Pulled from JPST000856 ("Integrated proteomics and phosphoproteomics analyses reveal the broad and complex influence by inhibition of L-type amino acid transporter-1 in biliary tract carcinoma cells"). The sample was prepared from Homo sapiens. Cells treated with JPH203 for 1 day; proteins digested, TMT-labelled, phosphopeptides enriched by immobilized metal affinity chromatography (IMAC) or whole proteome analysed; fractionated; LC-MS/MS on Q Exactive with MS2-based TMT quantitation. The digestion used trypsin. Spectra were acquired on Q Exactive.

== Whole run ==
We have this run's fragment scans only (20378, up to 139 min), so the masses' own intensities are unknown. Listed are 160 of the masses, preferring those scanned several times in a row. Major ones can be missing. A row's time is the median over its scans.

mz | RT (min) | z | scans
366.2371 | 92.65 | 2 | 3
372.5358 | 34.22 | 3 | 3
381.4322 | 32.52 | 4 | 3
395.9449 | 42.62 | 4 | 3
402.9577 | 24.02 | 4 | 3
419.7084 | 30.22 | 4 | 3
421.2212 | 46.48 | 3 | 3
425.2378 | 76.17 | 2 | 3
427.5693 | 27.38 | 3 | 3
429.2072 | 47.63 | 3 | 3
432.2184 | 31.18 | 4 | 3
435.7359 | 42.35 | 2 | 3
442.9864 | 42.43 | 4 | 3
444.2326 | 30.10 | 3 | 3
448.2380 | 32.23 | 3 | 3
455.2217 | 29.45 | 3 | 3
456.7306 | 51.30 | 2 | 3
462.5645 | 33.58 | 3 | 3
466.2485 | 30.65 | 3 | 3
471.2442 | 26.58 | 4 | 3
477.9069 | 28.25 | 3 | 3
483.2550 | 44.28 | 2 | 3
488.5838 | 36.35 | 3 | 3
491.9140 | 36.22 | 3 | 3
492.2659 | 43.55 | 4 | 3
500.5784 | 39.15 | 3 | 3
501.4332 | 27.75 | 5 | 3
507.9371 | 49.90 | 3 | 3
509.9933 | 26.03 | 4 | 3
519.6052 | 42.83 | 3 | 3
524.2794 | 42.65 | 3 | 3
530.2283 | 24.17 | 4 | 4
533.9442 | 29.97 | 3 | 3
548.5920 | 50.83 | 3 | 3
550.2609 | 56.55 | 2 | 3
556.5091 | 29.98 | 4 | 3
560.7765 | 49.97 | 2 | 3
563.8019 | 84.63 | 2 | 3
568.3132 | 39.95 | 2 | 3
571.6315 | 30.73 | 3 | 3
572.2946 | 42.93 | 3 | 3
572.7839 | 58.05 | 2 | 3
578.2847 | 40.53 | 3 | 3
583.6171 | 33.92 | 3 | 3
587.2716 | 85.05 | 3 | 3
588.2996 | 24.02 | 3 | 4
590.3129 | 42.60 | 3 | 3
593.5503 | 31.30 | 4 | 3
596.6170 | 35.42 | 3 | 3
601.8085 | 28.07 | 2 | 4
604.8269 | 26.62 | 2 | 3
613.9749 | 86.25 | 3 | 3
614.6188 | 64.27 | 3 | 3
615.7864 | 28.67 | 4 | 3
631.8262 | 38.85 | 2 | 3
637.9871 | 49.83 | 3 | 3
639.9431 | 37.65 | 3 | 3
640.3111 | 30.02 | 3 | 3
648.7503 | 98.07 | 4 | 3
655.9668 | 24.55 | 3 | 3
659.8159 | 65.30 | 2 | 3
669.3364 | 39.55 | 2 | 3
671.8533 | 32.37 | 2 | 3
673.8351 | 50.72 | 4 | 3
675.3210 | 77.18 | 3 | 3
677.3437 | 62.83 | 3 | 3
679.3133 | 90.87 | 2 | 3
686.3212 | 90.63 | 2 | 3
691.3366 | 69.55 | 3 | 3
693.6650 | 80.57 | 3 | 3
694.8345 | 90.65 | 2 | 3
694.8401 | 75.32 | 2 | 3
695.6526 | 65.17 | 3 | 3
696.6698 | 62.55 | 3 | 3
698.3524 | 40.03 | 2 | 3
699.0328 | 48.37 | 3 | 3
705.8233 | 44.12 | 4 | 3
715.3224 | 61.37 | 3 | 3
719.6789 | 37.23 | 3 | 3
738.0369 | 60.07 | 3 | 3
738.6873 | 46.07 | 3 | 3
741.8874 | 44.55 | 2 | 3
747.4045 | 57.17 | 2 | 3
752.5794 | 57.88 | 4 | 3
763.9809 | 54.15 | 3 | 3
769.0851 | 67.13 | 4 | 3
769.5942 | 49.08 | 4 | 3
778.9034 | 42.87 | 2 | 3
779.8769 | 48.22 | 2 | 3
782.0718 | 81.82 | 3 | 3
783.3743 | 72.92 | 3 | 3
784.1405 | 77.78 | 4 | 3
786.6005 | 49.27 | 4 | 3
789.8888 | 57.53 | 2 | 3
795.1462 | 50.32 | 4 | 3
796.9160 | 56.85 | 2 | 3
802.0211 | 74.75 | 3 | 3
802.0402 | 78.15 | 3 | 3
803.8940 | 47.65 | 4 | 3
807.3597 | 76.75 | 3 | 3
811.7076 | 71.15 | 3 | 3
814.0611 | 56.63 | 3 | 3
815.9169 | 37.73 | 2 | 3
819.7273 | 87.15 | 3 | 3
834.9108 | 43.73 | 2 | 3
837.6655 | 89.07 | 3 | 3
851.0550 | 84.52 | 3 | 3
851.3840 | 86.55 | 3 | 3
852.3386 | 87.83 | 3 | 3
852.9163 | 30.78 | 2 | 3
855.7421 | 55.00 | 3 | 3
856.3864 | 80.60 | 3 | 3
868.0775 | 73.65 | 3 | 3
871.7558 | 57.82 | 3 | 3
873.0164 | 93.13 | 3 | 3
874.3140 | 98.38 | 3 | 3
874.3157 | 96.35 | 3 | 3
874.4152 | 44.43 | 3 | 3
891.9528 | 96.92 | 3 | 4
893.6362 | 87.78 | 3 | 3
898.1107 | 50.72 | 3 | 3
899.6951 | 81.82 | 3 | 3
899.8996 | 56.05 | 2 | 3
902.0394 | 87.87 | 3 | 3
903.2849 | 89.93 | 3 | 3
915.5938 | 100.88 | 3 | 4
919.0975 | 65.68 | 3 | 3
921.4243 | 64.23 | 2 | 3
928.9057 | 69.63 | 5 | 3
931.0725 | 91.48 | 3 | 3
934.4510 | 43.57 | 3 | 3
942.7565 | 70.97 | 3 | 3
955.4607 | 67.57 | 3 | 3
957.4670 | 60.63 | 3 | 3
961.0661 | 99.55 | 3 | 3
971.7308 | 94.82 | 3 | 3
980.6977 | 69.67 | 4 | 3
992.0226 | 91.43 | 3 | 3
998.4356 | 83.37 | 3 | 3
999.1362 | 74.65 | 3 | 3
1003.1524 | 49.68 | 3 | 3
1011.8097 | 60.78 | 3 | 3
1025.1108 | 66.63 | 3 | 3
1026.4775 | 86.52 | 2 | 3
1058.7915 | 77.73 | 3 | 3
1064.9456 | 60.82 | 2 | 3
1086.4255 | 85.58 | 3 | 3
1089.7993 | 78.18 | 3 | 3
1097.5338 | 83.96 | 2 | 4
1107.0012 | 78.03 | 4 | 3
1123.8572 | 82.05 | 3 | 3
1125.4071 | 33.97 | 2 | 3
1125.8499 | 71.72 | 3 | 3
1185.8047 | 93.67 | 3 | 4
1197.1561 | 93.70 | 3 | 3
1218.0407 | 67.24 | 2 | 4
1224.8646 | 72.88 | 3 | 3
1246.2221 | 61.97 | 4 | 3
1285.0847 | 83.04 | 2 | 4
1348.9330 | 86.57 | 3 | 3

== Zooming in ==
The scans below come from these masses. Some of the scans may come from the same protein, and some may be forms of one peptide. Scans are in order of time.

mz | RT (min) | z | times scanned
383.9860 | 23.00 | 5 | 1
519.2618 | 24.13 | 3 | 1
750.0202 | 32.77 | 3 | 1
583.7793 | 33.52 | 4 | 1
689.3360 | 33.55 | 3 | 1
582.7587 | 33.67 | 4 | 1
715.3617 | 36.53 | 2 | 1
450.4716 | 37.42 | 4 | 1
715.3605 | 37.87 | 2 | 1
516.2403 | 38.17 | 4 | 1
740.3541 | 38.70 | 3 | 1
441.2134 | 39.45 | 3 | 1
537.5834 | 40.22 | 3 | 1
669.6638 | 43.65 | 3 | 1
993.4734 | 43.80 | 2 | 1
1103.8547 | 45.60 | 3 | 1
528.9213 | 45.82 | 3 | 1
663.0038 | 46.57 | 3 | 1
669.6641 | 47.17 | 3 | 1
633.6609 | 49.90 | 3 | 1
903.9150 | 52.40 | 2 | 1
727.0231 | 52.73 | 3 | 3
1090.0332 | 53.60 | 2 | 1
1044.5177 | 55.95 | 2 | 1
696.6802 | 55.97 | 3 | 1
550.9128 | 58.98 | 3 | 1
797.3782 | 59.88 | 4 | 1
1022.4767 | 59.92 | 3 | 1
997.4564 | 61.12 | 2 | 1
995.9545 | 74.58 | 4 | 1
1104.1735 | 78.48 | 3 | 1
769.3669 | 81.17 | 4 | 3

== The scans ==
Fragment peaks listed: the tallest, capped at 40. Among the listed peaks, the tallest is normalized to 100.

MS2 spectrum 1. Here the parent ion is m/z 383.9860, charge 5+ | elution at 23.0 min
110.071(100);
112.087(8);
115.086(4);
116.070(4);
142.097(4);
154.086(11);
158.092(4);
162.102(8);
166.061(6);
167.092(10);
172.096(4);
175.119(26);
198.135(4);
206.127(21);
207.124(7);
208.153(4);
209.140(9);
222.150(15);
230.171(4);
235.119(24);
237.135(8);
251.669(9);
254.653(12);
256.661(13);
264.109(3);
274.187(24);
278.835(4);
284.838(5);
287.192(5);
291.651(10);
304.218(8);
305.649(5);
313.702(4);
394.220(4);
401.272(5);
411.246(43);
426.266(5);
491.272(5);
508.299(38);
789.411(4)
Proposed peptide: (tmt)-GRS(ph)PRS(ph)PSGHPHVR [0.90] or (tmt)-GRS(ph)PRSPS(ph)GHPHVR [0.10]
The doubt is over which residue is modified.
Peak identities under the best match: 110.071 is H immonium, 112.087 is R-NH3 immonium, 158.092 is y1-NH3, 175.119 is y1, 206.127 is y3^2, 207.124 is int HP-CO, 209.140 is int HV-CO, 222.150 is b2^2, 230.171 is tag ion, 235.119 is int HP, 237.135 is int HV, 254.653 is y4^2, 256.661 is b3-H3PO4^2, 274.187 is y2, 287.192 is b1, 305.649 is b3^2, 394.220 is y3-NH3, 411.246 is y3, 426.266 is b2-NH3, 491.272 is y4-NH3, 508.299 is y4, 789.411 is y7

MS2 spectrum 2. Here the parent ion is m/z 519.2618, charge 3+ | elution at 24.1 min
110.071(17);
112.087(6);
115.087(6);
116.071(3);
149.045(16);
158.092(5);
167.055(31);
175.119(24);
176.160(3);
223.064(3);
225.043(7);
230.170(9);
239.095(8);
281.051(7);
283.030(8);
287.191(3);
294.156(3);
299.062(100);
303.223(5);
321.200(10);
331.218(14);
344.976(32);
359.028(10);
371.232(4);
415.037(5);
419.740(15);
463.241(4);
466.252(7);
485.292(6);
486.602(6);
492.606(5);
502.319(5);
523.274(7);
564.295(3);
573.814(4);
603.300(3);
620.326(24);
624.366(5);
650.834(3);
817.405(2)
Proposed peptide: (tmt)-TPGRQS(ph)PGPGHR [0.99]
Peak identities: 110.071 is H immonium, 112.087 is R-NH3 immonium, 158.092 is y1-NH3, 175.119 is y1, 230.170 is tag ion, 303.223 is a1, 321.200 is b4^2, 331.218 is b1, 419.740 is b6-H3PO4^2, 466.252 is y4, 485.292 is b3, 486.602 is parent-H3PO4^3, 523.274 is y5, 564.295 is y11-H3PO4^2, 573.814 is b10-H3PO4^2, 603.300 is y6-NH3, 620.326 is y6, 624.366 is b4-NH3, 817.405 is y8-H3PO4

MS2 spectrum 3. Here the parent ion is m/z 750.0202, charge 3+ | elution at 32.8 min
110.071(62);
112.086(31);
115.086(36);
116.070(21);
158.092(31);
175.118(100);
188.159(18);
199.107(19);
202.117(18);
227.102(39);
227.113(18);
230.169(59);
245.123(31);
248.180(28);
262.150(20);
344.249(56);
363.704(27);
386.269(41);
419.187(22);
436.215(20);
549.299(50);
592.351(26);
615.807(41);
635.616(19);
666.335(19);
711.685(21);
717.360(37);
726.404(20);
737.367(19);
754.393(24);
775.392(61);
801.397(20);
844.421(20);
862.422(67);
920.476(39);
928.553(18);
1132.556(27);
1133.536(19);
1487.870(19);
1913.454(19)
Proposed peptide: (tmt)-RHC(cam)APS(ph)PDRSPELSSSR [0.98]
Peak identities: 110.071 is H immonium, 112.086 is R-NH3 immonium, 158.092 is y1-NH3, 175.118 is y1, 199.107 is int PE-CO, 227.102 is int PE, 230.169 is tag ion, 245.123 is y2-NH3, 262.150 is y2, 386.269 is b1, 419.187 is y4-NH3, 436.215 is y4, 549.299 is y5, 615.807 is y11^2, 666.335 is b3-NH3, 717.360 is parent-H3PO4^3, 726.404 is a4, 737.367 is b4-NH3, 754.393 is b4, 775.392 is y7, 801.397 is b12-H3PO4^2, 844.421 is y8-H2O, 862.422 is y8, 920.476 is b6-H3PO4, 1132.556 is b8-H3PO4, 1133.536 is y10

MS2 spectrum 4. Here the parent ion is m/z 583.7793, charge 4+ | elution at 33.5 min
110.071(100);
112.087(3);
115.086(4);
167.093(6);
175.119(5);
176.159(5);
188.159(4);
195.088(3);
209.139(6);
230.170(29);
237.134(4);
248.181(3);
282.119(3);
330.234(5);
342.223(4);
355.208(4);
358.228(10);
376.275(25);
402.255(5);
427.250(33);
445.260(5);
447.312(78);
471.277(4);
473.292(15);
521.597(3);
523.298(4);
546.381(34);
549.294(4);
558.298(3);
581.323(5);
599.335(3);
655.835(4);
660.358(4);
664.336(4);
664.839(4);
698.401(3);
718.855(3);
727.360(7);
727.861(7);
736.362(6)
Proposed peptide: (tmt)-QSPGPGHRS(ph)PDS(ph)GHVAK(tmt) [0.90] or (tmt)-QS(ph)PGPGHRSPDS(ph)GHVAK(tmt) [0.05]
The doubt is over which residue is modified.
Peak identities under the best match: 110.071 is H immonium, 112.087 is R-NH3 immonium, 167.093 is int GH-CO, 195.088 is int GH, 209.139 is int HV-CO, 230.170 is tag ion, 237.134 is int HV, 330.234 is a1, 342.223 is y4^2, 358.228 is b1, 376.275 is y1, 427.250 is b2-H2O, 445.260 is b2, 447.312 is y2, 546.381 is y3, 558.298 is b9-H3PO4^2, 581.323 is b4-H2O, 599.335 is b4, 664.336 is b11-H3PO4^2, 664.839 is b11-H3PO4^2 13C

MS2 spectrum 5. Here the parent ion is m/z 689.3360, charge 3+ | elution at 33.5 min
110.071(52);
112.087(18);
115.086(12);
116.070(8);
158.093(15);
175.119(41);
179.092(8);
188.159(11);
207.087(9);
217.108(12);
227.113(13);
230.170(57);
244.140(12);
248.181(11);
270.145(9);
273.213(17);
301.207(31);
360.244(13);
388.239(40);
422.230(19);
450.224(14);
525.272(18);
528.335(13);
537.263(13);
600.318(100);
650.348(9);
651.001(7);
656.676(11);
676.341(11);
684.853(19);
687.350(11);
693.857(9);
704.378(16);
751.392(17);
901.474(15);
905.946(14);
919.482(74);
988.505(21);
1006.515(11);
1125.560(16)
Proposed peptide: (tmt)-ASPDSRHS(ph)PATISSSTR [0.98]
Peak identities: 110.071 is H immonium, 112.087 is R-NH3 immonium, 158.093 is y1-NH3, 175.119 is y1, 217.108 is y4-NH3^2, 230.170 is tag ion, 244.140 is int SR, 270.145 is int PAT, 273.213 is a1, 301.207 is b1, 360.244 is a2, 388.239 is b2, 422.230 is b6^2, 525.272 is b8-H3PO4^2, 537.263 is y5, 600.318 is b4, 650.348 is y6, 656.676 is parent-H3PO4^3, 684.853 is y13-H3PO4^2, 687.350 is b5, 751.392 is y7, 901.474 is y9-H2O, 919.482 is y9, 988.505 is y10-H3PO4, 1125.560 is y11-H3PO4

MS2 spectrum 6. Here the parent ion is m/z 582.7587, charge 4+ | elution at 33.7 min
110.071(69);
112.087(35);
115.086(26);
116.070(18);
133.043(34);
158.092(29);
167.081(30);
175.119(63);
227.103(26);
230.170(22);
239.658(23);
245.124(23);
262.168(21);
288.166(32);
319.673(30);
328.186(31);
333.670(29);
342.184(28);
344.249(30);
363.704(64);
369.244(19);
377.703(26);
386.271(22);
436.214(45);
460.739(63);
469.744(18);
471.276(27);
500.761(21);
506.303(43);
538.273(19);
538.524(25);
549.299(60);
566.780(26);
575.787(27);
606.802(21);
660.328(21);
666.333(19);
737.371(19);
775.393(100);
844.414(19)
Compared with scan 3, this peptide measures about 79.97 Da heavier. The peaks in common include scan 3's b1, y1, y4, y5 and y7.
Proposed peptide: (tmt)-RHC(cam)APS(ph)PDRS(ph)PELSSSR [0.99]
Peak identities: 110.071 is H immonium, 112.087 is R-NH3 immonium, 133.043 is C(cam) immonium, 158.092 is y1-NH3, 175.119 is y1, 227.103 is int PE, 230.170 is tag ion, 245.124 is y2-NH3, 262.168 is b2^2, 333.670 is b3-NH3^2, 342.184 is b3^2, 377.703 is b4^2, 386.271 is b1, 436.214 is y4, 460.739 is b6-H3PO4^2, 500.761 is y9-H3PO4^2, 506.303 is b2-NH3, 549.299 is y5, 566.780 is b8-H3PO4^2, 606.802 is y11-H3PO4^2, 660.328 is y6-H2O, 666.333 is b3-NH3, 737.371 is b4-NH3, 775.393 is y7, 844.414 is y8-H3PO4

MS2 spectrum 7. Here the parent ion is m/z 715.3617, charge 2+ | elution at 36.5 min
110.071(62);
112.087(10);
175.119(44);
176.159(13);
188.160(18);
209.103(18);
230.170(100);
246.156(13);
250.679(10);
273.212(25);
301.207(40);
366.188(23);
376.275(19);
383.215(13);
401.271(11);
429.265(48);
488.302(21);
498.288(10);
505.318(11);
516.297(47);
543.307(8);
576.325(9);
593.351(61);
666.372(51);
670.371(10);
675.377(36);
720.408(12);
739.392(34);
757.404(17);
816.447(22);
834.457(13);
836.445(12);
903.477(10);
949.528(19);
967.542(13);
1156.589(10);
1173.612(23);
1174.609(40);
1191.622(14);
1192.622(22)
Proposed peptide: (tmt)-AQSPGS(ph)PLHAR [0.99]
Peak identities: 110.071 is H immonium, 112.087 is R-NH3 immonium, 175.119 is y1, 209.103 is int HA, 230.170 is tag ion, 246.156 is y2, 273.212 is a1, 301.207 is b1, 366.188 is y3-NH3, 383.215 is y3, 401.271 is a2, 429.265 is b2, 488.302 is a3, 498.288 is b3-H2O, 516.297 is b3, 576.325 is y5-NH3, 593.351 is y5, 666.372 is parent-H3PO4^2, 670.371 is b5, 739.392 is b6-H3PO4, 816.447 is y8-H3PO4, 836.445 is b7-H3PO4, 903.477 is y9-H3PO4, 949.528 is b8-H3PO4

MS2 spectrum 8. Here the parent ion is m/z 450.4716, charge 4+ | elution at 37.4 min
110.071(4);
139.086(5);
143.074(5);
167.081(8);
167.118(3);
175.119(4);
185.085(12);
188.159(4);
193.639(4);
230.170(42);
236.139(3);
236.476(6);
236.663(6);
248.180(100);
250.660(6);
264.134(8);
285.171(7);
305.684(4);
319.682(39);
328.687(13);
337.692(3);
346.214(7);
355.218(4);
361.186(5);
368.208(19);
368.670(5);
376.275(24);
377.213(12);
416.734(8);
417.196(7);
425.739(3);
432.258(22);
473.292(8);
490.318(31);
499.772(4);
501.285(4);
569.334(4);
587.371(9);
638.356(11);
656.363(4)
Proposed peptide: (tmt)-RNS(ph)SPPPS(ph)PNK(tmt) [0.60] or (tmt)-RNSS(ph)PPPS(ph)PNK(tmt) [0.35]
The doubt is over which residue is modified.
Peak identities under the best match: 193.639 is b1^2, 230.170 is tag ion, 250.660 is b2^2, 285.171 is b3-H3PO4^2, 328.687 is b4-H3PO4^2, 368.670 is b4-H2O^2, 376.275 is y1, 377.213 is b5-H3PO4^2, 417.196 is b5-H2O^2, 425.739 is b6-H3PO4^2, 473.292 is y2-NH3, 490.318 is y2, 569.334 is b3-H3PO4, 587.371 is y3, 656.363 is b4-H3PO4

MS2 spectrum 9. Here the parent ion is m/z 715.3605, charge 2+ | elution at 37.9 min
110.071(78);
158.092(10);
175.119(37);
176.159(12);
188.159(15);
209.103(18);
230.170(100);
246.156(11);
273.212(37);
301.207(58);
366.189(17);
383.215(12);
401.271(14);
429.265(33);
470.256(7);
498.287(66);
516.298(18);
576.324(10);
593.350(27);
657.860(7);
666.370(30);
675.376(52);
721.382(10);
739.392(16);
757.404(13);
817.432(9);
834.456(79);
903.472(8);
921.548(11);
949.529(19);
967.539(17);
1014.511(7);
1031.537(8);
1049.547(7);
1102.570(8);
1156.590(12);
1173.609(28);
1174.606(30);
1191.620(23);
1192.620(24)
The same precursor as scan 7. A modification may sit on another residue here, which would move the fragments between the two sites. The peaks in common include scan 7's b1, b2, y1, y2, y3 and y5.
Proposed peptide: (tmt)-AQS(ph)PGSPLHAR [0.99]
Peak identities: 110.071 is H immonium, 158.092 is y1-NH3, 175.119 is y1, 209.103 is int HA, 230.170 is tag ion, 246.156 is y2, 273.212 is a1, 301.207 is b1, 366.189 is y3-NH3, 383.215 is y3, 401.271 is a2, 429.265 is b2, 498.287 is b3-H3PO4, 576.324 is y5-NH3, 593.350 is y5, 666.370 is parent-H3PO4^2, 739.392 is b6-H3PO4, 817.432 is y8-NH3, 834.456 is y8, 903.472 is y9-H3PO4, 949.529 is b8-H3PO4, 1031.537 is y10-H3PO4

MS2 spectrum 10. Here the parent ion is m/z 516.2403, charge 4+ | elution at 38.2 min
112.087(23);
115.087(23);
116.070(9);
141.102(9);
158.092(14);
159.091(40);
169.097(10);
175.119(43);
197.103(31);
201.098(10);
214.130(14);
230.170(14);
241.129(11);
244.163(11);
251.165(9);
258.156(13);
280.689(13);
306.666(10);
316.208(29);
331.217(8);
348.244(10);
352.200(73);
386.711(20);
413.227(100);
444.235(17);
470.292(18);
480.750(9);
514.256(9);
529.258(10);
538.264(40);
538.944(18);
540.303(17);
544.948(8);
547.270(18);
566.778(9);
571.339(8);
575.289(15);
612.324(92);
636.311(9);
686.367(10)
Proposed peptide: (tmt)-TRTDS(ph)TSDGRPAWM(ox)R [0.80] or (tmt)-TRTDSTS(ph)DGRPAWM(ox)R [0.15]
The doubt is over which residue is modified.
Peak identities under the best match: 112.087 is R-NH3 immonium, 158.092 is y1-NH3, 159.091 is W immonium, 175.119 is y1, 230.170 is tag ion, 244.163 is b2^2, 258.156 is y2-CH4SO, 331.217 is b1, 352.200 is b4^2, 386.711 is b5-H3PO4^2, 444.235 is y3-CH4SO, 470.292 is b2-NH3, 480.750 is b7-H3PO4^2, 538.264 is b8-H3PO4^2, 566.778 is b9-H3PO4^2, 571.339 is b3-NH3, 612.324 is y5-CH4SO, 686.367 is b4-NH3

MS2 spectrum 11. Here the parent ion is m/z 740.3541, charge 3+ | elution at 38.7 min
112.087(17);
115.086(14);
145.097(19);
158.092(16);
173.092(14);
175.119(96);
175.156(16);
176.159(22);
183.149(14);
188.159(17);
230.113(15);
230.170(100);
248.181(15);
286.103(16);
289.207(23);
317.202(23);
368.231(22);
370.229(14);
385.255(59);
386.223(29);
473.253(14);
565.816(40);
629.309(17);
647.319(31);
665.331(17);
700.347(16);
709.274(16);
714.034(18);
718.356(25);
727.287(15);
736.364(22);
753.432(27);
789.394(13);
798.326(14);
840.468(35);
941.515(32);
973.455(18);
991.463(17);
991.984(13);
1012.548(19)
Proposed peptide: (tmt)-SSSSSAAS(ph)DTATSTQRPLR [0.35] or (tmt)-SS(ph)SSSAASDTATSTQRPLR [0.25] or (tmt)-SSS(ph)SSAASDTATSTQRPLR [0.20] or (tmt)-SSSS(ph)SAASDTATSTQRPLR [0.05]
The doubt is over which residue is modified.
Peak identities under the best match: 112.087 is R-NH3 immonium, 145.097 is int TA-CO, 158.092 is y1-NH3, 173.092 is int TA, 175.119 is y1, 230.113 is int TQ, 230.170 is tag ion, 289.207 is a1, 317.202 is b1, 368.231 is y3-NH3, 385.255 is y3, 386.223 is b2-H2O, 473.253 is b3-H2O, 565.816 is y10^2, 647.319 is b5-H2O, 665.331 is b5, 718.356 is b6-H2O, 736.364 is b6, 753.432 is y6-NH3, 789.394 is b7-H2O, 840.468 is y7-NH3, 941.515 is y8-NH3, 1012.548 is y9-NH3

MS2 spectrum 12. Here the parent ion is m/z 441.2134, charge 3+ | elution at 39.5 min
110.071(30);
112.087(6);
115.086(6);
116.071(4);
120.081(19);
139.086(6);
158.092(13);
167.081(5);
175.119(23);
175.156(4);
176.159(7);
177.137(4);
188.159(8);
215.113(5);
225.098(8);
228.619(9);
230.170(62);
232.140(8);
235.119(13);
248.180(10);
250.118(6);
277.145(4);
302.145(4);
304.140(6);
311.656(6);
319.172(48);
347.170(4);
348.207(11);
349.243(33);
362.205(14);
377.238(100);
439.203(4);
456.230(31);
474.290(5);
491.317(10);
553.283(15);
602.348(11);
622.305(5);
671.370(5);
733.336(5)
Proposed peptide: (tmt)-FPQS(ph)PHSGR [0.99]
Peak identities: 110.071 is H immonium, 112.087 is R-NH3 immonium, 120.081 is F immonium, 158.092 is y1-NH3, 175.119 is y1, 215.113 is y2-NH3, 225.098 is int HS, 228.619 is y4^2, 230.170 is tag ion, 232.140 is y2, 235.119 is int PH, 277.145 is y5^2, 302.145 is y3-NH3, 311.656 is y6-H3PO4^2, 319.172 is y3, 349.243 is a1, 377.238 is b1, 439.203 is y4-NH3, 456.230 is y4, 474.290 is b2, 553.283 is y5, 602.348 is b3, 622.305 is y6-H3PO4, 671.370 is b4-H3PO4

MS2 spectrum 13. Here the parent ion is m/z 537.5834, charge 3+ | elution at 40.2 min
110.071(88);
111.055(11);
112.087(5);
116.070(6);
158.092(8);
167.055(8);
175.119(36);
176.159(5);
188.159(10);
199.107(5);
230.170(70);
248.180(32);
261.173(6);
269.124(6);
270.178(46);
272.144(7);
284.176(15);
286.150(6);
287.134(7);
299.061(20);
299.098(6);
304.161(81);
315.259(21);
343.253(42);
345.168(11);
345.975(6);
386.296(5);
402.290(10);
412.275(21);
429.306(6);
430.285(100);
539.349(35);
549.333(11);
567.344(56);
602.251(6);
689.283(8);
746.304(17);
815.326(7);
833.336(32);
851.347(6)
Proposed peptide: (tmt)-ISHLSGSGS(ph)GDER [0.80] or (tmt)-ISHLSGS(ph)GSGDER [0.15]
The doubt is over which residue is modified.
Peak identities under the best match: 110.071 is H immonium, 112.087 is R-NH3 immonium, 158.092 is y1-NH3, 175.119 is y1, 230.170 is tag ion, 284.176 is b3^2, 286.150 is y2-H2O, 287.134 is y2-NH3, 304.161 is y2, 315.259 is a1, 343.253 is b1, 402.290 is a2, 412.275 is b2-H2O, 430.285 is b2, 539.349 is a3, 549.333 is b3-H2O, 567.344 is b3, 602.251 is y6-H3PO4, 689.283 is y7-H3PO4, 746.304 is y8-H3PO4, 833.336 is y9-H3PO4

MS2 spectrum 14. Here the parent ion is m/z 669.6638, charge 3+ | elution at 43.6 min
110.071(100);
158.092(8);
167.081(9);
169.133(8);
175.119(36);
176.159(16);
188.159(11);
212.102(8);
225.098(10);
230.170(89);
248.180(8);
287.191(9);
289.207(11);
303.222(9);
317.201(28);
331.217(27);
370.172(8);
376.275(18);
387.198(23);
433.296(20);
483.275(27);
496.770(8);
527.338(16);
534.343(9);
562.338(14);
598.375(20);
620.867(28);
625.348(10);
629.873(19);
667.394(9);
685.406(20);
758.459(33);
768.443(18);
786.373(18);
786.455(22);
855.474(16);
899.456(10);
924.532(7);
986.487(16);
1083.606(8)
Proposed peptide: (tmt)-TPVASTHSISSAAT(ph)PDR [0.60] or (tmt)-TPVASTHSISS(ph)AATPDR [0.20] or (tmt)-TPVASTHSIS(ph)SAATPDR [0.15]
The doubt is over which residue is modified.
Peak identities under the best match: 110.071 is H immonium, 158.092 is y1-NH3, 175.119 is y1, 225.098 is int HS, 230.170 is tag ion, 303.222 is a1, 331.217 is b1, 370.172 is y3-NH3, 387.198 is y3, 496.770 is b8-H2O^2, 527.338 is b3, 598.375 is b4, 667.394 is b5-H2O, 685.406 is b5, 758.459 is a6, 768.443 is b6-H2O, 786.373 is y8-H3PO4, 786.455 is b6, 899.456 is y9-H3PO4, 986.487 is y10-H3PO4

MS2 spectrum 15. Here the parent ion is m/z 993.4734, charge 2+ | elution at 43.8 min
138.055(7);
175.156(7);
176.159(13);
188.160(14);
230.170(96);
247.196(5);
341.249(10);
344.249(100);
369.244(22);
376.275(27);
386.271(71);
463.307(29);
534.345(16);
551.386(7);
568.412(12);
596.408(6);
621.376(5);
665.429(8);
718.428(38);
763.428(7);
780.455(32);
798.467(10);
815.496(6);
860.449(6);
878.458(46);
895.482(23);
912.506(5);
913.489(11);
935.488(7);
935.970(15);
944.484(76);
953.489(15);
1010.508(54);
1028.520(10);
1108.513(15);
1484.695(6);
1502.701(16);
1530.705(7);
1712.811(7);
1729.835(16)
Proposed peptide: (tmt)-RPIS(ph)DDDC(cam)PSASK(tmt) [0.99]
Peak identities: 230.170 is tag ion, 376.275 is y1, 386.271 is b1, 463.307 is y2, 534.345 is y3, 568.412 is a3, 596.408 is b3, 621.376 is y4, 665.429 is b4-H3PO4, 718.428 is y5, 780.455 is b5-H3PO4, 860.449 is y6-H2O, 878.458 is y6, 895.482 is b6-H3PO4, 944.484 is parent-H3PO4^2, 1010.508 is b7-H3PO4, 1108.513 is y8, 1502.701 is y12-H3PO4

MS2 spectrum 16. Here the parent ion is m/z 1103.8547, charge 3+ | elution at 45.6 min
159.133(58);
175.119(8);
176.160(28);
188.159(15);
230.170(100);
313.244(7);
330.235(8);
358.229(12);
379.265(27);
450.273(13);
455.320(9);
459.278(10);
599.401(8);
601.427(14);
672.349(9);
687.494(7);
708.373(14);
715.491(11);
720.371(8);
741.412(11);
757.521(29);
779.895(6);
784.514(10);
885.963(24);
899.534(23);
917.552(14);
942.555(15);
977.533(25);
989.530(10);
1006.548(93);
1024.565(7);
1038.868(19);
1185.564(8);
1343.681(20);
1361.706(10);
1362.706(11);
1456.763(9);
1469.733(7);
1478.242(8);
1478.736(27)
Proposed peptide: no reliable match

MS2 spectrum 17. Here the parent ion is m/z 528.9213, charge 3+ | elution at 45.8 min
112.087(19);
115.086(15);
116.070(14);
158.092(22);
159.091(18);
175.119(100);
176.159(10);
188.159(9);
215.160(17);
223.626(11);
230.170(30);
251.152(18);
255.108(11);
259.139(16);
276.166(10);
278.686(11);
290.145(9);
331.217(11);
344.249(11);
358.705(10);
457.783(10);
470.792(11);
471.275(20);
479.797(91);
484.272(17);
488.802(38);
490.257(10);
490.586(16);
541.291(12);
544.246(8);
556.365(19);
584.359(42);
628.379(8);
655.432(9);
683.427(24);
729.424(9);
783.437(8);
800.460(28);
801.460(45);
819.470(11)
Proposed peptide: (tmt)-RDGWS(ph)LDRDR [0.90]
Peak identities: 112.087 is R-NH3 immonium, 158.092 is y1-NH3, 159.091 is W immonium, 175.119 is y1, 223.626 is y3^2, 230.170 is tag ion, 251.152 is b2^2, 290.145 is y2, 484.272 is b2-NH3, 541.291 is b3-NH3, 544.246 is y4-NH3

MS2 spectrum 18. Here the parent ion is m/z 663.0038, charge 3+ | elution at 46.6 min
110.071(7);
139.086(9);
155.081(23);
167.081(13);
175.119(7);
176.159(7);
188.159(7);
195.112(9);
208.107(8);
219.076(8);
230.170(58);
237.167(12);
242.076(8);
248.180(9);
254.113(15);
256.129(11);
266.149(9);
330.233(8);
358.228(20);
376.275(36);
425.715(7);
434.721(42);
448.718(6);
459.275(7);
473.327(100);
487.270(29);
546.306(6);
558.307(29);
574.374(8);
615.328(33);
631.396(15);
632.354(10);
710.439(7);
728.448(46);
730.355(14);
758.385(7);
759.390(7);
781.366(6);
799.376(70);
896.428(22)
Proposed peptide: (tmt)-QEAGDS(ph)PPPAPGTPK(tmt) [0.99]
Peak identities: 155.081 is int PG, 195.112 is int PP, 230.170 is tag ion, 237.167 is y2^2, 256.129 is int PGT, 266.149 is int PPA, 330.233 is a1, 358.228 is b1, 376.275 is y1, 459.275 is a2, 473.327 is y2, 487.270 is b2, 558.307 is b3, 574.374 is y3, 615.328 is b4, 631.396 is y4, 710.439 is y5-H2O, 728.448 is y5, 730.355 is b5, 799.376 is b6-H3PO4, 896.428 is b7-H3PO4

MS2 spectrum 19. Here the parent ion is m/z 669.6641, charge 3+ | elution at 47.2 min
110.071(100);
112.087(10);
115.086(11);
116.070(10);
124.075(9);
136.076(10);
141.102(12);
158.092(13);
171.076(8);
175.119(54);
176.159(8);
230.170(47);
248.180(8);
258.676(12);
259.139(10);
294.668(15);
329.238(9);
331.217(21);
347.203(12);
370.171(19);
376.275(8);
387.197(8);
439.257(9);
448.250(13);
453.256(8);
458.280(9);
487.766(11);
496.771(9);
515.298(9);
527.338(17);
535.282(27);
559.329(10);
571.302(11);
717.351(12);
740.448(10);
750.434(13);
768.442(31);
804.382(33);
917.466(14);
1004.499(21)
Proposed peptide: (tmt)-TPVAS(ph)THSISSAATPDR [0.55] or (tmt)-TPVAST(ph)HSISSAATPDR [0.40]
The doubt is over which residue is modified.
Peak identities under the best match: 110.071 is H immonium, 112.087 is R-NH3 immonium, 158.092 is y1-NH3, 175.119 is y1, 230.170 is tag ion, 331.217 is b1, 370.171 is y3-NH3, 387.197 is y3, 453.256 is b7-H3PO4^2, 496.771 is b8-H3PO4^2, 527.338 is b3, 717.351 is y7, 768.442 is b6-H3PO4, 804.382 is y8, 917.466 is y9, 1004.499 is y10

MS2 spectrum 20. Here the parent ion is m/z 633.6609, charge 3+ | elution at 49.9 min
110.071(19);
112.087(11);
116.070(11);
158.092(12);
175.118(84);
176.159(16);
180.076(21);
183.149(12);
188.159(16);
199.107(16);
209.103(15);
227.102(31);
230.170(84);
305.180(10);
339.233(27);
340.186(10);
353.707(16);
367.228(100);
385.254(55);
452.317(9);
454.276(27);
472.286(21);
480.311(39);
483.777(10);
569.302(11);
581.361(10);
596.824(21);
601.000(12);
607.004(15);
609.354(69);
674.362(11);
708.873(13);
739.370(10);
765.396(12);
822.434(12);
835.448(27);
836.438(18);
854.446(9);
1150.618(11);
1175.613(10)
Proposed peptide: (tmt)-HIEPELAGRDS(ph)PIR [0.99]
Peak identities: 110.071 is H immonium, 112.087 is R-NH3 immonium, 158.092 is y1-NH3, 175.118 is y1, 199.107 is int EP-CO, 227.102 is int EP, 230.170 is tag ion, 305.180 is b3^2, 339.233 is a1, 340.186 is int IEP, 353.707 is b4^2, 367.228 is b1, 385.254 is y3, 452.317 is a2, 454.276 is y4-H3PO4, 480.311 is b2, 483.777 is y9-H3PO4^2, 569.302 is y5-H3PO4, 581.361 is a3, 596.824 is y11-H3PO4^2, 601.000 is parent-H3PO4^3, 609.354 is b3, 674.362 is b10^2, 708.873 is b11-H3PO4^2, 835.448 is b5

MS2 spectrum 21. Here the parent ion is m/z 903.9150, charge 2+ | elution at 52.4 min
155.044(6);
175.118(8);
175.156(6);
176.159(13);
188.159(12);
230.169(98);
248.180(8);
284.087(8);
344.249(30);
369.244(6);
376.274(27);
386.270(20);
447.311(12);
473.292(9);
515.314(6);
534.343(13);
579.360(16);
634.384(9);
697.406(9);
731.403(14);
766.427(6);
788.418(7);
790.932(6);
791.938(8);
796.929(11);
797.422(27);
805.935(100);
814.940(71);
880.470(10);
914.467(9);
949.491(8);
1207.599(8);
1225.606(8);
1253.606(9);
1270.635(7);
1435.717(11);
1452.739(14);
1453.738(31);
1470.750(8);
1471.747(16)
Proposed peptide: (tmt)-REFS(ph)GGS(ph)YSAK(tmt) [0.99]
Peak identities: 230.169 is tag ion, 376.274 is y1, 386.270 is b1, 447.311 is y2, 515.314 is b2, 534.343 is y3, 634.384 is a3, 697.406 is y4, 731.403 is b4-H3PO4, 766.427 is y5-H3PO4, 788.418 is b5-H3PO4, 880.470 is y7-H3PO4

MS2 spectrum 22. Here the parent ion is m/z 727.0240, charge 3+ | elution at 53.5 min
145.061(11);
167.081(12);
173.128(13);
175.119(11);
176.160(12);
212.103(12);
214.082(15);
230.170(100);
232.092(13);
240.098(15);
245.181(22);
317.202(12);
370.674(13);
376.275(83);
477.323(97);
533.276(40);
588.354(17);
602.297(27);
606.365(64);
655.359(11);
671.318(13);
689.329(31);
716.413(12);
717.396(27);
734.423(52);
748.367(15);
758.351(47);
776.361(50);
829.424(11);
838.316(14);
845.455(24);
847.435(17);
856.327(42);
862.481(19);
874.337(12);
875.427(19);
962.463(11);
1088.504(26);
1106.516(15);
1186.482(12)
Proposed peptide: (tmt)-STDS(ph)SSVSGSLQQETK(tmt) [0.80] or (tmt)-STDSS(ph)SVSGSLQQETK(tmt) [0.10]
The doubt is over which residue is modified.
Peak identities under the best match: 145.061 is int SG, 214.082 is int SGS-H2O, 230.170 is tag ion, 232.092 is int SGS, 317.202 is b1, 376.275 is y1, 477.323 is y2, 533.276 is b3, 588.354 is y3-H2O, 602.297 is b4-H3PO4, 606.365 is y3, 689.329 is b5-H3PO4, 716.413 is y4-H2O, 717.396 is y4-NH3, 734.423 is y4, 776.361 is b6-H3PO4, 845.455 is y5-NH3, 856.327 is b6-H2O, 862.481 is y5, 874.337 is b6, 875.427 is b7-H3PO4, 962.463 is b8-H3PO4, 1106.516 is b10-H3PO4, 1186.482 is b10-H2O

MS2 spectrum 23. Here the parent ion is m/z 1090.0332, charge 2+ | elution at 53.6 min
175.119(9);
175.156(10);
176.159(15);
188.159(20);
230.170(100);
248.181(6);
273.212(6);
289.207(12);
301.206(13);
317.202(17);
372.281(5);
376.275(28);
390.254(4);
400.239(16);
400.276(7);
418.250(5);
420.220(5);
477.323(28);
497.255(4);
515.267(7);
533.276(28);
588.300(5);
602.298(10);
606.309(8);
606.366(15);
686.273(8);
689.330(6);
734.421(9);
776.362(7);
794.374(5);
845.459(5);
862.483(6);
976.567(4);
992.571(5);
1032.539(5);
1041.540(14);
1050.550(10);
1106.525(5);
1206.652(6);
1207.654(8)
Proposed peptide: (tmt)-STDS(ph)SSVSGSLQQETK(tmt) [0.45] or (tmt)-STDSS(ph)SVSGSLQQETK(tmt) [0.25] or (tmt)-STDSSS(ph)VSGSLQQETK(tmt) [0.15] or (tmt)-STDSSSVS(ph)GSLQQETK(tmt) [0.05]
The doubt is over which residue is modified.
Peak identities under the best match: 230.170 is tag ion, 289.207 is a1, 317.202 is b1, 376.275 is y1, 390.254 is a2, 400.239 is b2-H2O, 418.250 is b2, 477.323 is y2, 515.267 is b3-H2O, 533.276 is b3, 602.298 is b4-H3PO4, 606.366 is y3, 689.330 is b5-H3PO4, 734.421 is y4, 776.362 is b6-H3PO4, 845.459 is y5-NH3, 862.483 is y5, 1106.525 is b10-H3PO4, 1206.652 is y9, 1207.654 is y9 13C

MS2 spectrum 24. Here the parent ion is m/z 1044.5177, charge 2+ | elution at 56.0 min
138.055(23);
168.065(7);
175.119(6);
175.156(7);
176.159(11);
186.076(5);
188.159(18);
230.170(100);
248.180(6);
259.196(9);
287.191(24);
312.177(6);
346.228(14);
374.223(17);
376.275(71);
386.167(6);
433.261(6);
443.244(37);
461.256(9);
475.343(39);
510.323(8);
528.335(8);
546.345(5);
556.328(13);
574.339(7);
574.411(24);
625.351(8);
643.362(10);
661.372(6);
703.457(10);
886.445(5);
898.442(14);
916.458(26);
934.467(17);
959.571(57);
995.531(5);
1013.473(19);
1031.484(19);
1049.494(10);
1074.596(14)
Proposed peptide: (tmt)-GSSLSGT(ph)DDGAQEVVK(tmt) [0.80] or (tmt)-GSSLS(ph)GTDDGAQEVVK(tmt) [0.20]
The doubt is over which residue is modified.
Peak identities under the best match: 230.170 is tag ion, 259.196 is a1, 287.191 is b1, 346.228 is a2, 374.223 is b2, 376.275 is y1, 386.167 is int GAQE, 433.261 is a3, 443.244 is b3-H2O, 461.256 is b3, 475.343 is y2, 546.345 is a4, 556.328 is b4-H2O, 574.339 is b4, 574.411 is y3, 643.362 is b5-H2O, 661.372 is b5, 703.457 is y4, 916.458 is b8-H3PO4, 959.571 is y7, 995.531 is parent-H3PO4^2, 1031.484 is b9-H3PO4, 1074.596 is y8

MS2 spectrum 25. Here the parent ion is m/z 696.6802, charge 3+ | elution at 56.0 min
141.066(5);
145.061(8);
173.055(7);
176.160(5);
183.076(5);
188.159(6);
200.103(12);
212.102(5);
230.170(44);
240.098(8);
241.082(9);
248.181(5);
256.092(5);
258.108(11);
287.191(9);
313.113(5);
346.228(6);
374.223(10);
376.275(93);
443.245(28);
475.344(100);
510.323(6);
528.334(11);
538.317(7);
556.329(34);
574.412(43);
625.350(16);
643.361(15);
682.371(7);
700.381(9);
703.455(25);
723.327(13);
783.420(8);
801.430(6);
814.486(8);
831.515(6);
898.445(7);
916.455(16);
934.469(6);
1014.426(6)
Proposed peptide: (tmt)-GSS(ph)LSGTDDGAQEVVK(tmt) [0.95]
Peak identities: 145.061 is int SG, 173.055 is int DG, 200.103 is int AQ, 230.170 is tag ion, 240.098 is int QE-H2O, 258.108 is int QE, 287.191 is b1, 346.228 is a2, 374.223 is b2, 376.275 is y1, 443.245 is b3-H3PO4, 475.344 is y2, 556.329 is b4-H3PO4, 574.412 is y3, 643.361 is b5-H3PO4, 700.381 is b6-H3PO4, 703.455 is y4, 723.327 is b5-H2O, 801.430 is b7-H3PO4, 814.486 is y5-NH3, 831.515 is y5, 916.455 is b8-H3PO4, 1014.426 is b8

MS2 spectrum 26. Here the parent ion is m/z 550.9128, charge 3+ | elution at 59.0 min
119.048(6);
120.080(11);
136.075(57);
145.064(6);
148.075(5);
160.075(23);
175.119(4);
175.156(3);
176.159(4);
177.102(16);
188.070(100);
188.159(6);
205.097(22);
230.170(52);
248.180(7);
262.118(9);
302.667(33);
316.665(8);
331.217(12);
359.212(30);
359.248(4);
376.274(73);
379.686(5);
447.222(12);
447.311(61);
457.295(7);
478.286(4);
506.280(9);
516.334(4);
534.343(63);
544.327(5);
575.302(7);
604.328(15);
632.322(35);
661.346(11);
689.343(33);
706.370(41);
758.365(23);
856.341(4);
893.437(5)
Against scan 21, the neutral mass is about 156.10 Da lighter. The peaks in common include scan 21's y1, y2 and y3. Moved by the same mass: that scan's b2 to 359.212 (b1 here).
Proposed peptide: (tmt)-EFS(ph)GGS(ph)YSAK(tmt) [0.80] or (tmt)-EFS(ph)GGSY(ph)SAK(tmt) [0.20]
The doubt is over which residue is modified.
Peak identities under the best match: 120.080 is F immonium, 136.075 is Y immonium, 230.170 is tag ion, 331.217 is a1, 359.212 is b1, 359.248 is y1-NH3, 376.274 is y1, 447.311 is y2, 478.286 is a2, 506.280 is b2, 516.334 is y3-H2O, 534.343 is y3, 575.302 is b3-H3PO4, 632.322 is b4-H3PO4, 689.343 is b5-H3PO4, 856.341 is b6-H3PO4

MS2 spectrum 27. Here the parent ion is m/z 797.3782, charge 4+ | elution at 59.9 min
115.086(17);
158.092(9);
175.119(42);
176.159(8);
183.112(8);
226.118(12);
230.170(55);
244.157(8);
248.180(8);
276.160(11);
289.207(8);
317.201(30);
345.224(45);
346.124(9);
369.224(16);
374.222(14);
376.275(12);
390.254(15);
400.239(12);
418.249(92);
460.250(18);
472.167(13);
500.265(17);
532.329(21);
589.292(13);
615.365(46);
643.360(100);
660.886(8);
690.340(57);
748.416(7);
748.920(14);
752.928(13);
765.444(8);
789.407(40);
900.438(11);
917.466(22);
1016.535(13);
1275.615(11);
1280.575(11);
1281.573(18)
Proposed peptide: (tmt)-STPQPPS(ph)GK(tmt)TT(ph)PNSGDVQVTEDAVR [0.60] or (tmt)-STPQPPS(ph)GK(tmt)T(ph)TPNSGDVQVTEDAVR [0.15] or (tmt)-STPQPPSGK(tmt)T(ph)T(ph)PNSGDVQVTEDAVR [0.05]
The doubt is over which residue is modified.
Peak identities under the best match: 158.092 is y1-NH3, 175.119 is y1, 226.118 is int PQ, 230.170 is tag ion, 289.207 is a1, 317.201 is b1, 345.224 is y3, 346.124 is int TED, 390.254 is a2, 400.239 is b2-H2O, 418.249 is b2, 460.250 is y4, 589.292 is y5, 615.365 is a4, 643.360 is b4, 660.886 is b9-H3PO4^2, 690.340 is y6, 789.407 is y7, 900.438 is y8-NH3, 917.466 is y8, 1016.535 is y9, 1275.615 is y12

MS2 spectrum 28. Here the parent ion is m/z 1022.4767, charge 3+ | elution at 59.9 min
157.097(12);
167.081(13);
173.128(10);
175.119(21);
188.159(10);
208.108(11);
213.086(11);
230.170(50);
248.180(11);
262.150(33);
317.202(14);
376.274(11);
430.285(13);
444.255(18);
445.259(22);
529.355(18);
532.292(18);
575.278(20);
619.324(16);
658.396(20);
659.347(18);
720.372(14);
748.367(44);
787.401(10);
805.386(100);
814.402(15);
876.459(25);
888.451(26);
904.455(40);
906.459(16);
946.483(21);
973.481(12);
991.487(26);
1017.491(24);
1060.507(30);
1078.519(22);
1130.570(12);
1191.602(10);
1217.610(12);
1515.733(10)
Proposed peptide: (tmt)-SQSSEGVSSLSSSPSNSLETQSQS(ph)LSR [0.80] or (tmt)-SQSSEGVSSLSSSPSNSLETQSQSLS(ph)R [0.10] or (tmt)-SQSSEGVSSLSSSPSNSLETQS(ph)QSLSR [0.05]
The doubt is over which residue is modified.
Peak identities under the best match: 157.097 is int GV, 175.119 is y1, 230.170 is tag ion, 262.150 is y2, 317.202 is b1, 444.255 is y4-H3PO4, 445.259 is b2, 532.292 is b3, 619.324 is b4, 659.347 is y6-H3PO4, 720.372 is a5, 748.367 is b5, 787.401 is y7-H3PO4, 805.386 is b6, 876.459 is a7, 888.451 is y8-H3PO4, 904.455 is b7, 973.481 is b8-H2O, 991.487 is b8, 1017.491 is y9-H3PO4, 1060.507 is b9-H2O, 1078.519 is b9, 1130.570 is y10-H3PO4, 1191.602 is b10, 1217.610 is y11-H3PO4, 1515.733 is y14-H3PO4

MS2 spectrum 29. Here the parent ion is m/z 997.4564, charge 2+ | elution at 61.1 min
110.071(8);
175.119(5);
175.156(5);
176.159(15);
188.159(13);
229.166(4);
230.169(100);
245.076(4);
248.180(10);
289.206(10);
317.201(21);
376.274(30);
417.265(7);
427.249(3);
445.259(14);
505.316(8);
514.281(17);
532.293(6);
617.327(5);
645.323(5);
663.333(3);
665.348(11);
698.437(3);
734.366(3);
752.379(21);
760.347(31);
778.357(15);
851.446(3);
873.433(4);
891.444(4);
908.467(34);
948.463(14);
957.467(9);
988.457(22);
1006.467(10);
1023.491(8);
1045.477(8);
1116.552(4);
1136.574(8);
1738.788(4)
Proposed peptide: (tmt)-SQS(ph)MDIDGVSC(cam)EK(tmt) [0.99]
Peak identities: 230.169 is tag ion, 289.206 is a1, 317.201 is b1, 376.274 is y1, 417.265 is a2, 427.249 is b2-H2O, 445.259 is b2, 505.316 is y2, 514.281 is b3-H3PO4, 645.323 is b4-H3PO4, 665.348 is y3, 734.366 is y4-H2O, 752.379 is y4, 760.347 is b5-H3PO4, 851.446 is y5, 873.433 is b6-H3PO4, 891.444 is y6-NH3, 908.467 is y6, 948.463 is parent-H3PO4^2, 1006.467 is y7-NH3, 1023.491 is y7, 1045.477 is b8-H3PO4, 1136.574 is y8

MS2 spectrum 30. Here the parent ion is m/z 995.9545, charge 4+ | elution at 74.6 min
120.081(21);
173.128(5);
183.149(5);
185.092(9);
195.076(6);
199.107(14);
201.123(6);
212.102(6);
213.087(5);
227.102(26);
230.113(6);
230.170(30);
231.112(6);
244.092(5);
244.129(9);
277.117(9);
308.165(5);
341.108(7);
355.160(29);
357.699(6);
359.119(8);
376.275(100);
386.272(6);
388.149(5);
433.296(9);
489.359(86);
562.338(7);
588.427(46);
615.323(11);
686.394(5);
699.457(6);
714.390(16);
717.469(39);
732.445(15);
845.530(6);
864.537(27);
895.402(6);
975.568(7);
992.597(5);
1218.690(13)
Proposed peptide: (tmt)-RC(cam)S(ph)VTSM(ox)ESTVSS(ph)GTQTTVQDDPEQFEVIK(tmt) [0.10] or (tmt)-RC(cam)S(ph)VTSM(ox)ESTVS(ph)SGTQTTVQDDPEQFEVIK(tmt) [0.10] or (tmt)-RC(cam)S(ph)VT(ph)SM(ox)ESTVSSGTQTTVQDDPEQFEVIK(tmt) [0.10] or (tmt)-RC(cam)S(ph)VTSM(ox)ES(ph)TVSSGTQTTVQDDPEQFEVIK(tmt) [0.10]
The doubt is over which residue is modified.
Peak identities under the best match: 120.081 is F immonium, 173.128 is int VT-CO, 185.092 is int DP-CO, 199.107 is int PE-CO, 201.123 is int VT, 212.102 is int TQ-H2O, 213.087 is int DP, 227.102 is int PE, 230.113 is int TQ, 230.170 is tag ion, 244.092 is int QD, 277.117 is int FE, 308.165 is b3-H3PO4^2, 355.160 is int PEQ, 357.699 is b4-H3PO4^2, 359.119 is int QDD, 376.275 is y1, 386.272 is b1, 489.359 is y2, 588.427 is y3, 615.323 is b3-H3PO4, 699.457 is y4-H2O, 714.390 is b4-H3PO4, 717.469 is y4, 864.537 is y5, 895.402 is b5-H2O, 975.568 is y6-NH3, 992.597 is y6, 1218.690 is y8

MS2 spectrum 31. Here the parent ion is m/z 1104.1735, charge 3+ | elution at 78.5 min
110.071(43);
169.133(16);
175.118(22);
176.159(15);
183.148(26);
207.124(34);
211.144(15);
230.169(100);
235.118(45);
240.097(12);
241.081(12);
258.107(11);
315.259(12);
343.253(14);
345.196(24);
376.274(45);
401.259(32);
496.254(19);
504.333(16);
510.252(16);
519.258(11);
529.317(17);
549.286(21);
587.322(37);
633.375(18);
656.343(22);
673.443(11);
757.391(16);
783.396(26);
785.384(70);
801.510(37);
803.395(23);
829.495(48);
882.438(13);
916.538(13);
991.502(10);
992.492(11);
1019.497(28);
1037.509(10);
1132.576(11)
Proposed peptide: (tmt)-IEDS(ph)EPHIPLIDDT(ph)DAEDDAPTK(tmt)R [0.90]
Peak identities: 110.071 is H immonium, 175.118 is y1, 230.169 is tag ion, 315.259 is a1, 343.253 is b1, 401.259 is y5^2, 510.252 is b7-H3PO4^2, 587.322 is b3, 656.343 is b4-H3PO4, 785.384 is b5-H3PO4, 801.510 is y5, 882.438 is b6-H3PO4, 916.538 is y6, 1019.497 is b7-H3PO4, 1132.576 is b8-H3PO4

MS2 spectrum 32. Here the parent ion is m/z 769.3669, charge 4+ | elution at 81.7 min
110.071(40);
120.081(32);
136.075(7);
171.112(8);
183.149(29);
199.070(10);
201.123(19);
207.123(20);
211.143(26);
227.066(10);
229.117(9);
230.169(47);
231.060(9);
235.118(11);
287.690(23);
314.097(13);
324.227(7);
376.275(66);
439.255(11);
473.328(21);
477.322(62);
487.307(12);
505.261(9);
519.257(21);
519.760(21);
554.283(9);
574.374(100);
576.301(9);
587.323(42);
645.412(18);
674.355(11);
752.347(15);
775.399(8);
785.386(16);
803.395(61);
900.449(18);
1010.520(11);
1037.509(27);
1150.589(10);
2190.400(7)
Proposed peptide: (tmt)-IEDSEPHIPLIDDT(ph)DAEDDAPTK(tmt) [0.99]
Peak identities: 110.071 is H immonium, 183.149 is int IP-CO, 201.123 is int ID-CO, 207.123 is int PH-CO, 211.143 is int IP, 229.117 is int ID, 230.169 is tag ion, 231.060 is int DD, 235.118 is int PH, 287.690 is y3^2, 324.227 is int IPL, 376.275 is y1, 439.255 is int PLID, 477.322 is y2, 519.257 is b7^2, 519.760 is b7^2 13C, 554.283 is int PLIDD, 574.374 is y3, 587.323 is b3, 645.412 is y4, 674.355 is b4, 775.399 is a5, 785.386 is b5-H2O, 803.395 is b5, 900.449 is b6, 1037.509 is b7, 1150.589 is b8

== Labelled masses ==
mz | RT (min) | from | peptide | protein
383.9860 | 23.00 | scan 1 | (tmt)-GRS(ph)PRS(ph)PSGHPHVR (site uncertain) | PALLD
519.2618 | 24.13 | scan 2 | (tmt)-TPGRQS(ph)PGPGHR | AXIN1
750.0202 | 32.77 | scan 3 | (tmt)-RHC(cam)APS(ph)PDRSPELSSSR | RBM15
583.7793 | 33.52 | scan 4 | (tmt)-QSPGPGHRS(ph)PDS(ph)GHVAK(tmt) (site uncertain) | AXIN1
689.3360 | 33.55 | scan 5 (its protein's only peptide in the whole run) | (tmt)-ASPDSRHS(ph)PATISSSTR | TBX3 (rests on one peptide)
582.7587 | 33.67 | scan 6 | (tmt)-RHC(cam)APS(ph)PDRS(ph)PELSSSR | RBM15
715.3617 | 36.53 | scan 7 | (tmt)-AQSPGS(ph)PLHAR | SHROOM2
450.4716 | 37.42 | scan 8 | (tmt)-RNS(ph)SPPPS(ph)PNK(tmt) (site uncertain) | ATP2B1
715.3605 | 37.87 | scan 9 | (tmt)-AQS(ph)PGSPLHAR | SHROOM2
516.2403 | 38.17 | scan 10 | (tmt)-TRTDS(ph)TSDGRPAWM(ox)R (site uncertain) | DYNC1H1
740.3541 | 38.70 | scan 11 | (tmt)-SSSSSAAS(ph)DTATSTQRPLR (site uncertain) | RBM15
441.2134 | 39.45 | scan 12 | (tmt)-FPQS(ph)PHSGR | SHROOM2
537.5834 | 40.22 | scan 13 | (tmt)-ISHLSGSGS(ph)GDER (site uncertain) | RBM15
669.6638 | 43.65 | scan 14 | (tmt)-TPVASTHSISSAAT(ph)PDR (site uncertain) | MARK3
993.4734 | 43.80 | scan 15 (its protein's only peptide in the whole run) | (tmt)-RPIS(ph)DDDC(cam)PSASK(tmt) | UHRF2 (rests on one peptide)
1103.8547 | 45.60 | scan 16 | no label | -
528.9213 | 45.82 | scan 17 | (tmt)-RDGWS(ph)LDRDR | RBM15
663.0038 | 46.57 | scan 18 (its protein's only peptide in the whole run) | (tmt)-QEAGDS(ph)PPPAPGTPK(tmt) | TAF6 (rests on one peptide)
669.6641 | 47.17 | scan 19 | (tmt)-TPVAS(ph)THSISSAATPDR (site uncertain) | MARK3
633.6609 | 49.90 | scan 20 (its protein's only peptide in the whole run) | (tmt)-HIEPELAGRDS(ph)PIR | CCZ1 (rests on one peptide)
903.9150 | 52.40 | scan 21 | (tmt)-REFS(ph)GGS(ph)YSAK(tmt) | CDC42BPA
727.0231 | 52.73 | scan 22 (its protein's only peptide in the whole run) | (tmt)-STDS(ph)SSVSGSLQQETK(tmt) (site uncertain) | CAAP1 (rests on one peptide)
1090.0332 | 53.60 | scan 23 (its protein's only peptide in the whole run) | (tmt)-STDS(ph)SSVSGSLQQETK(tmt) (site uncertain) | CAAP1 (rests on one peptide)
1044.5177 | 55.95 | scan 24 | (tmt)-GSSLSGT(ph)DDGAQEVVK(tmt) (site uncertain) | ARFGEF2
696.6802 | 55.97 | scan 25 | (tmt)-GSS(ph)LSGTDDGAQEVVK(tmt) | ARFGEF2
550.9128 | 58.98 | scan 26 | (tmt)-EFS(ph)GGS(ph)YSAK(tmt) (site uncertain) | CDC42BPA
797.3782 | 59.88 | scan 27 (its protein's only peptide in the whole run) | (tmt)-STPQPPS(ph)GK(tmt)TT(ph)PNSGDVQVTEDAVR (site uncertain) | GTF2F1 (rests on one peptide)
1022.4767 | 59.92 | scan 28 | (tmt)-SQSSEGVSSLSSSPSNSLETQSQS(ph)LSR (site uncertain) | UBE4B
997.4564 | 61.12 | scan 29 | (tmt)-SQS(ph)MDIDGVSC(cam)EK(tmt) | UBE4B
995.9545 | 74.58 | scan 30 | (tmt)-RC(cam)S(ph)VTSM(ox)ESTVSS(ph)GTQTTVQDDPEQFEVIK(tmt) (only a guess) | ARFGEF2, if the peptide is right
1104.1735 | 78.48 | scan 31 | (tmt)-IEDS(ph)EPHIPLIDDT(ph)DAEDDAPTK(tmt)R | ATP2B1
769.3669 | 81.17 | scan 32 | (tmt)-IEDSEPHIPLIDDT(ph)DAEDDAPTK(tmt) | ATP2B1

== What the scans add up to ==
- Scans 2 and 4: 2 peptides of Axin-1 (AXIN1, O15169). These scans cover residues 481-501 of its 862 residues.
- Scans 3, 6, 11, 13 and 17: 4 peptides of RNA-binding protein 15 (RBM15, Q96T37). These scans cover residues 204-216, 618-627, 665-681 and 871-889 of its 977 residues.
- Scans 7, 9 and 12: 2 peptides of Protein Shroom2 (SHROOM2, Q13796). These scans cover residues 419-427 and 1034-1044 of its 1616 residues.
- Scans 8, 31 and 32: 3 peptides of Plasma membrane calcium-transporting ATPase 1 (ATP2B1, P20020). These scans cover residues 1152-1185 of its 1220 residues.
- Scans 21 and 26: 2 peptides of Serine/threonine-protein kinase MRCK alpha (CDC42BPA, Q5VT25). These scans cover residues 1648-1658 of its 1732 residues.
- Scans 28 and 29: 2 peptides of Ubiquitin conjugation factor E4 B (UBE4B, O95155). These scans cover residues 76-115 of its 1302 residues.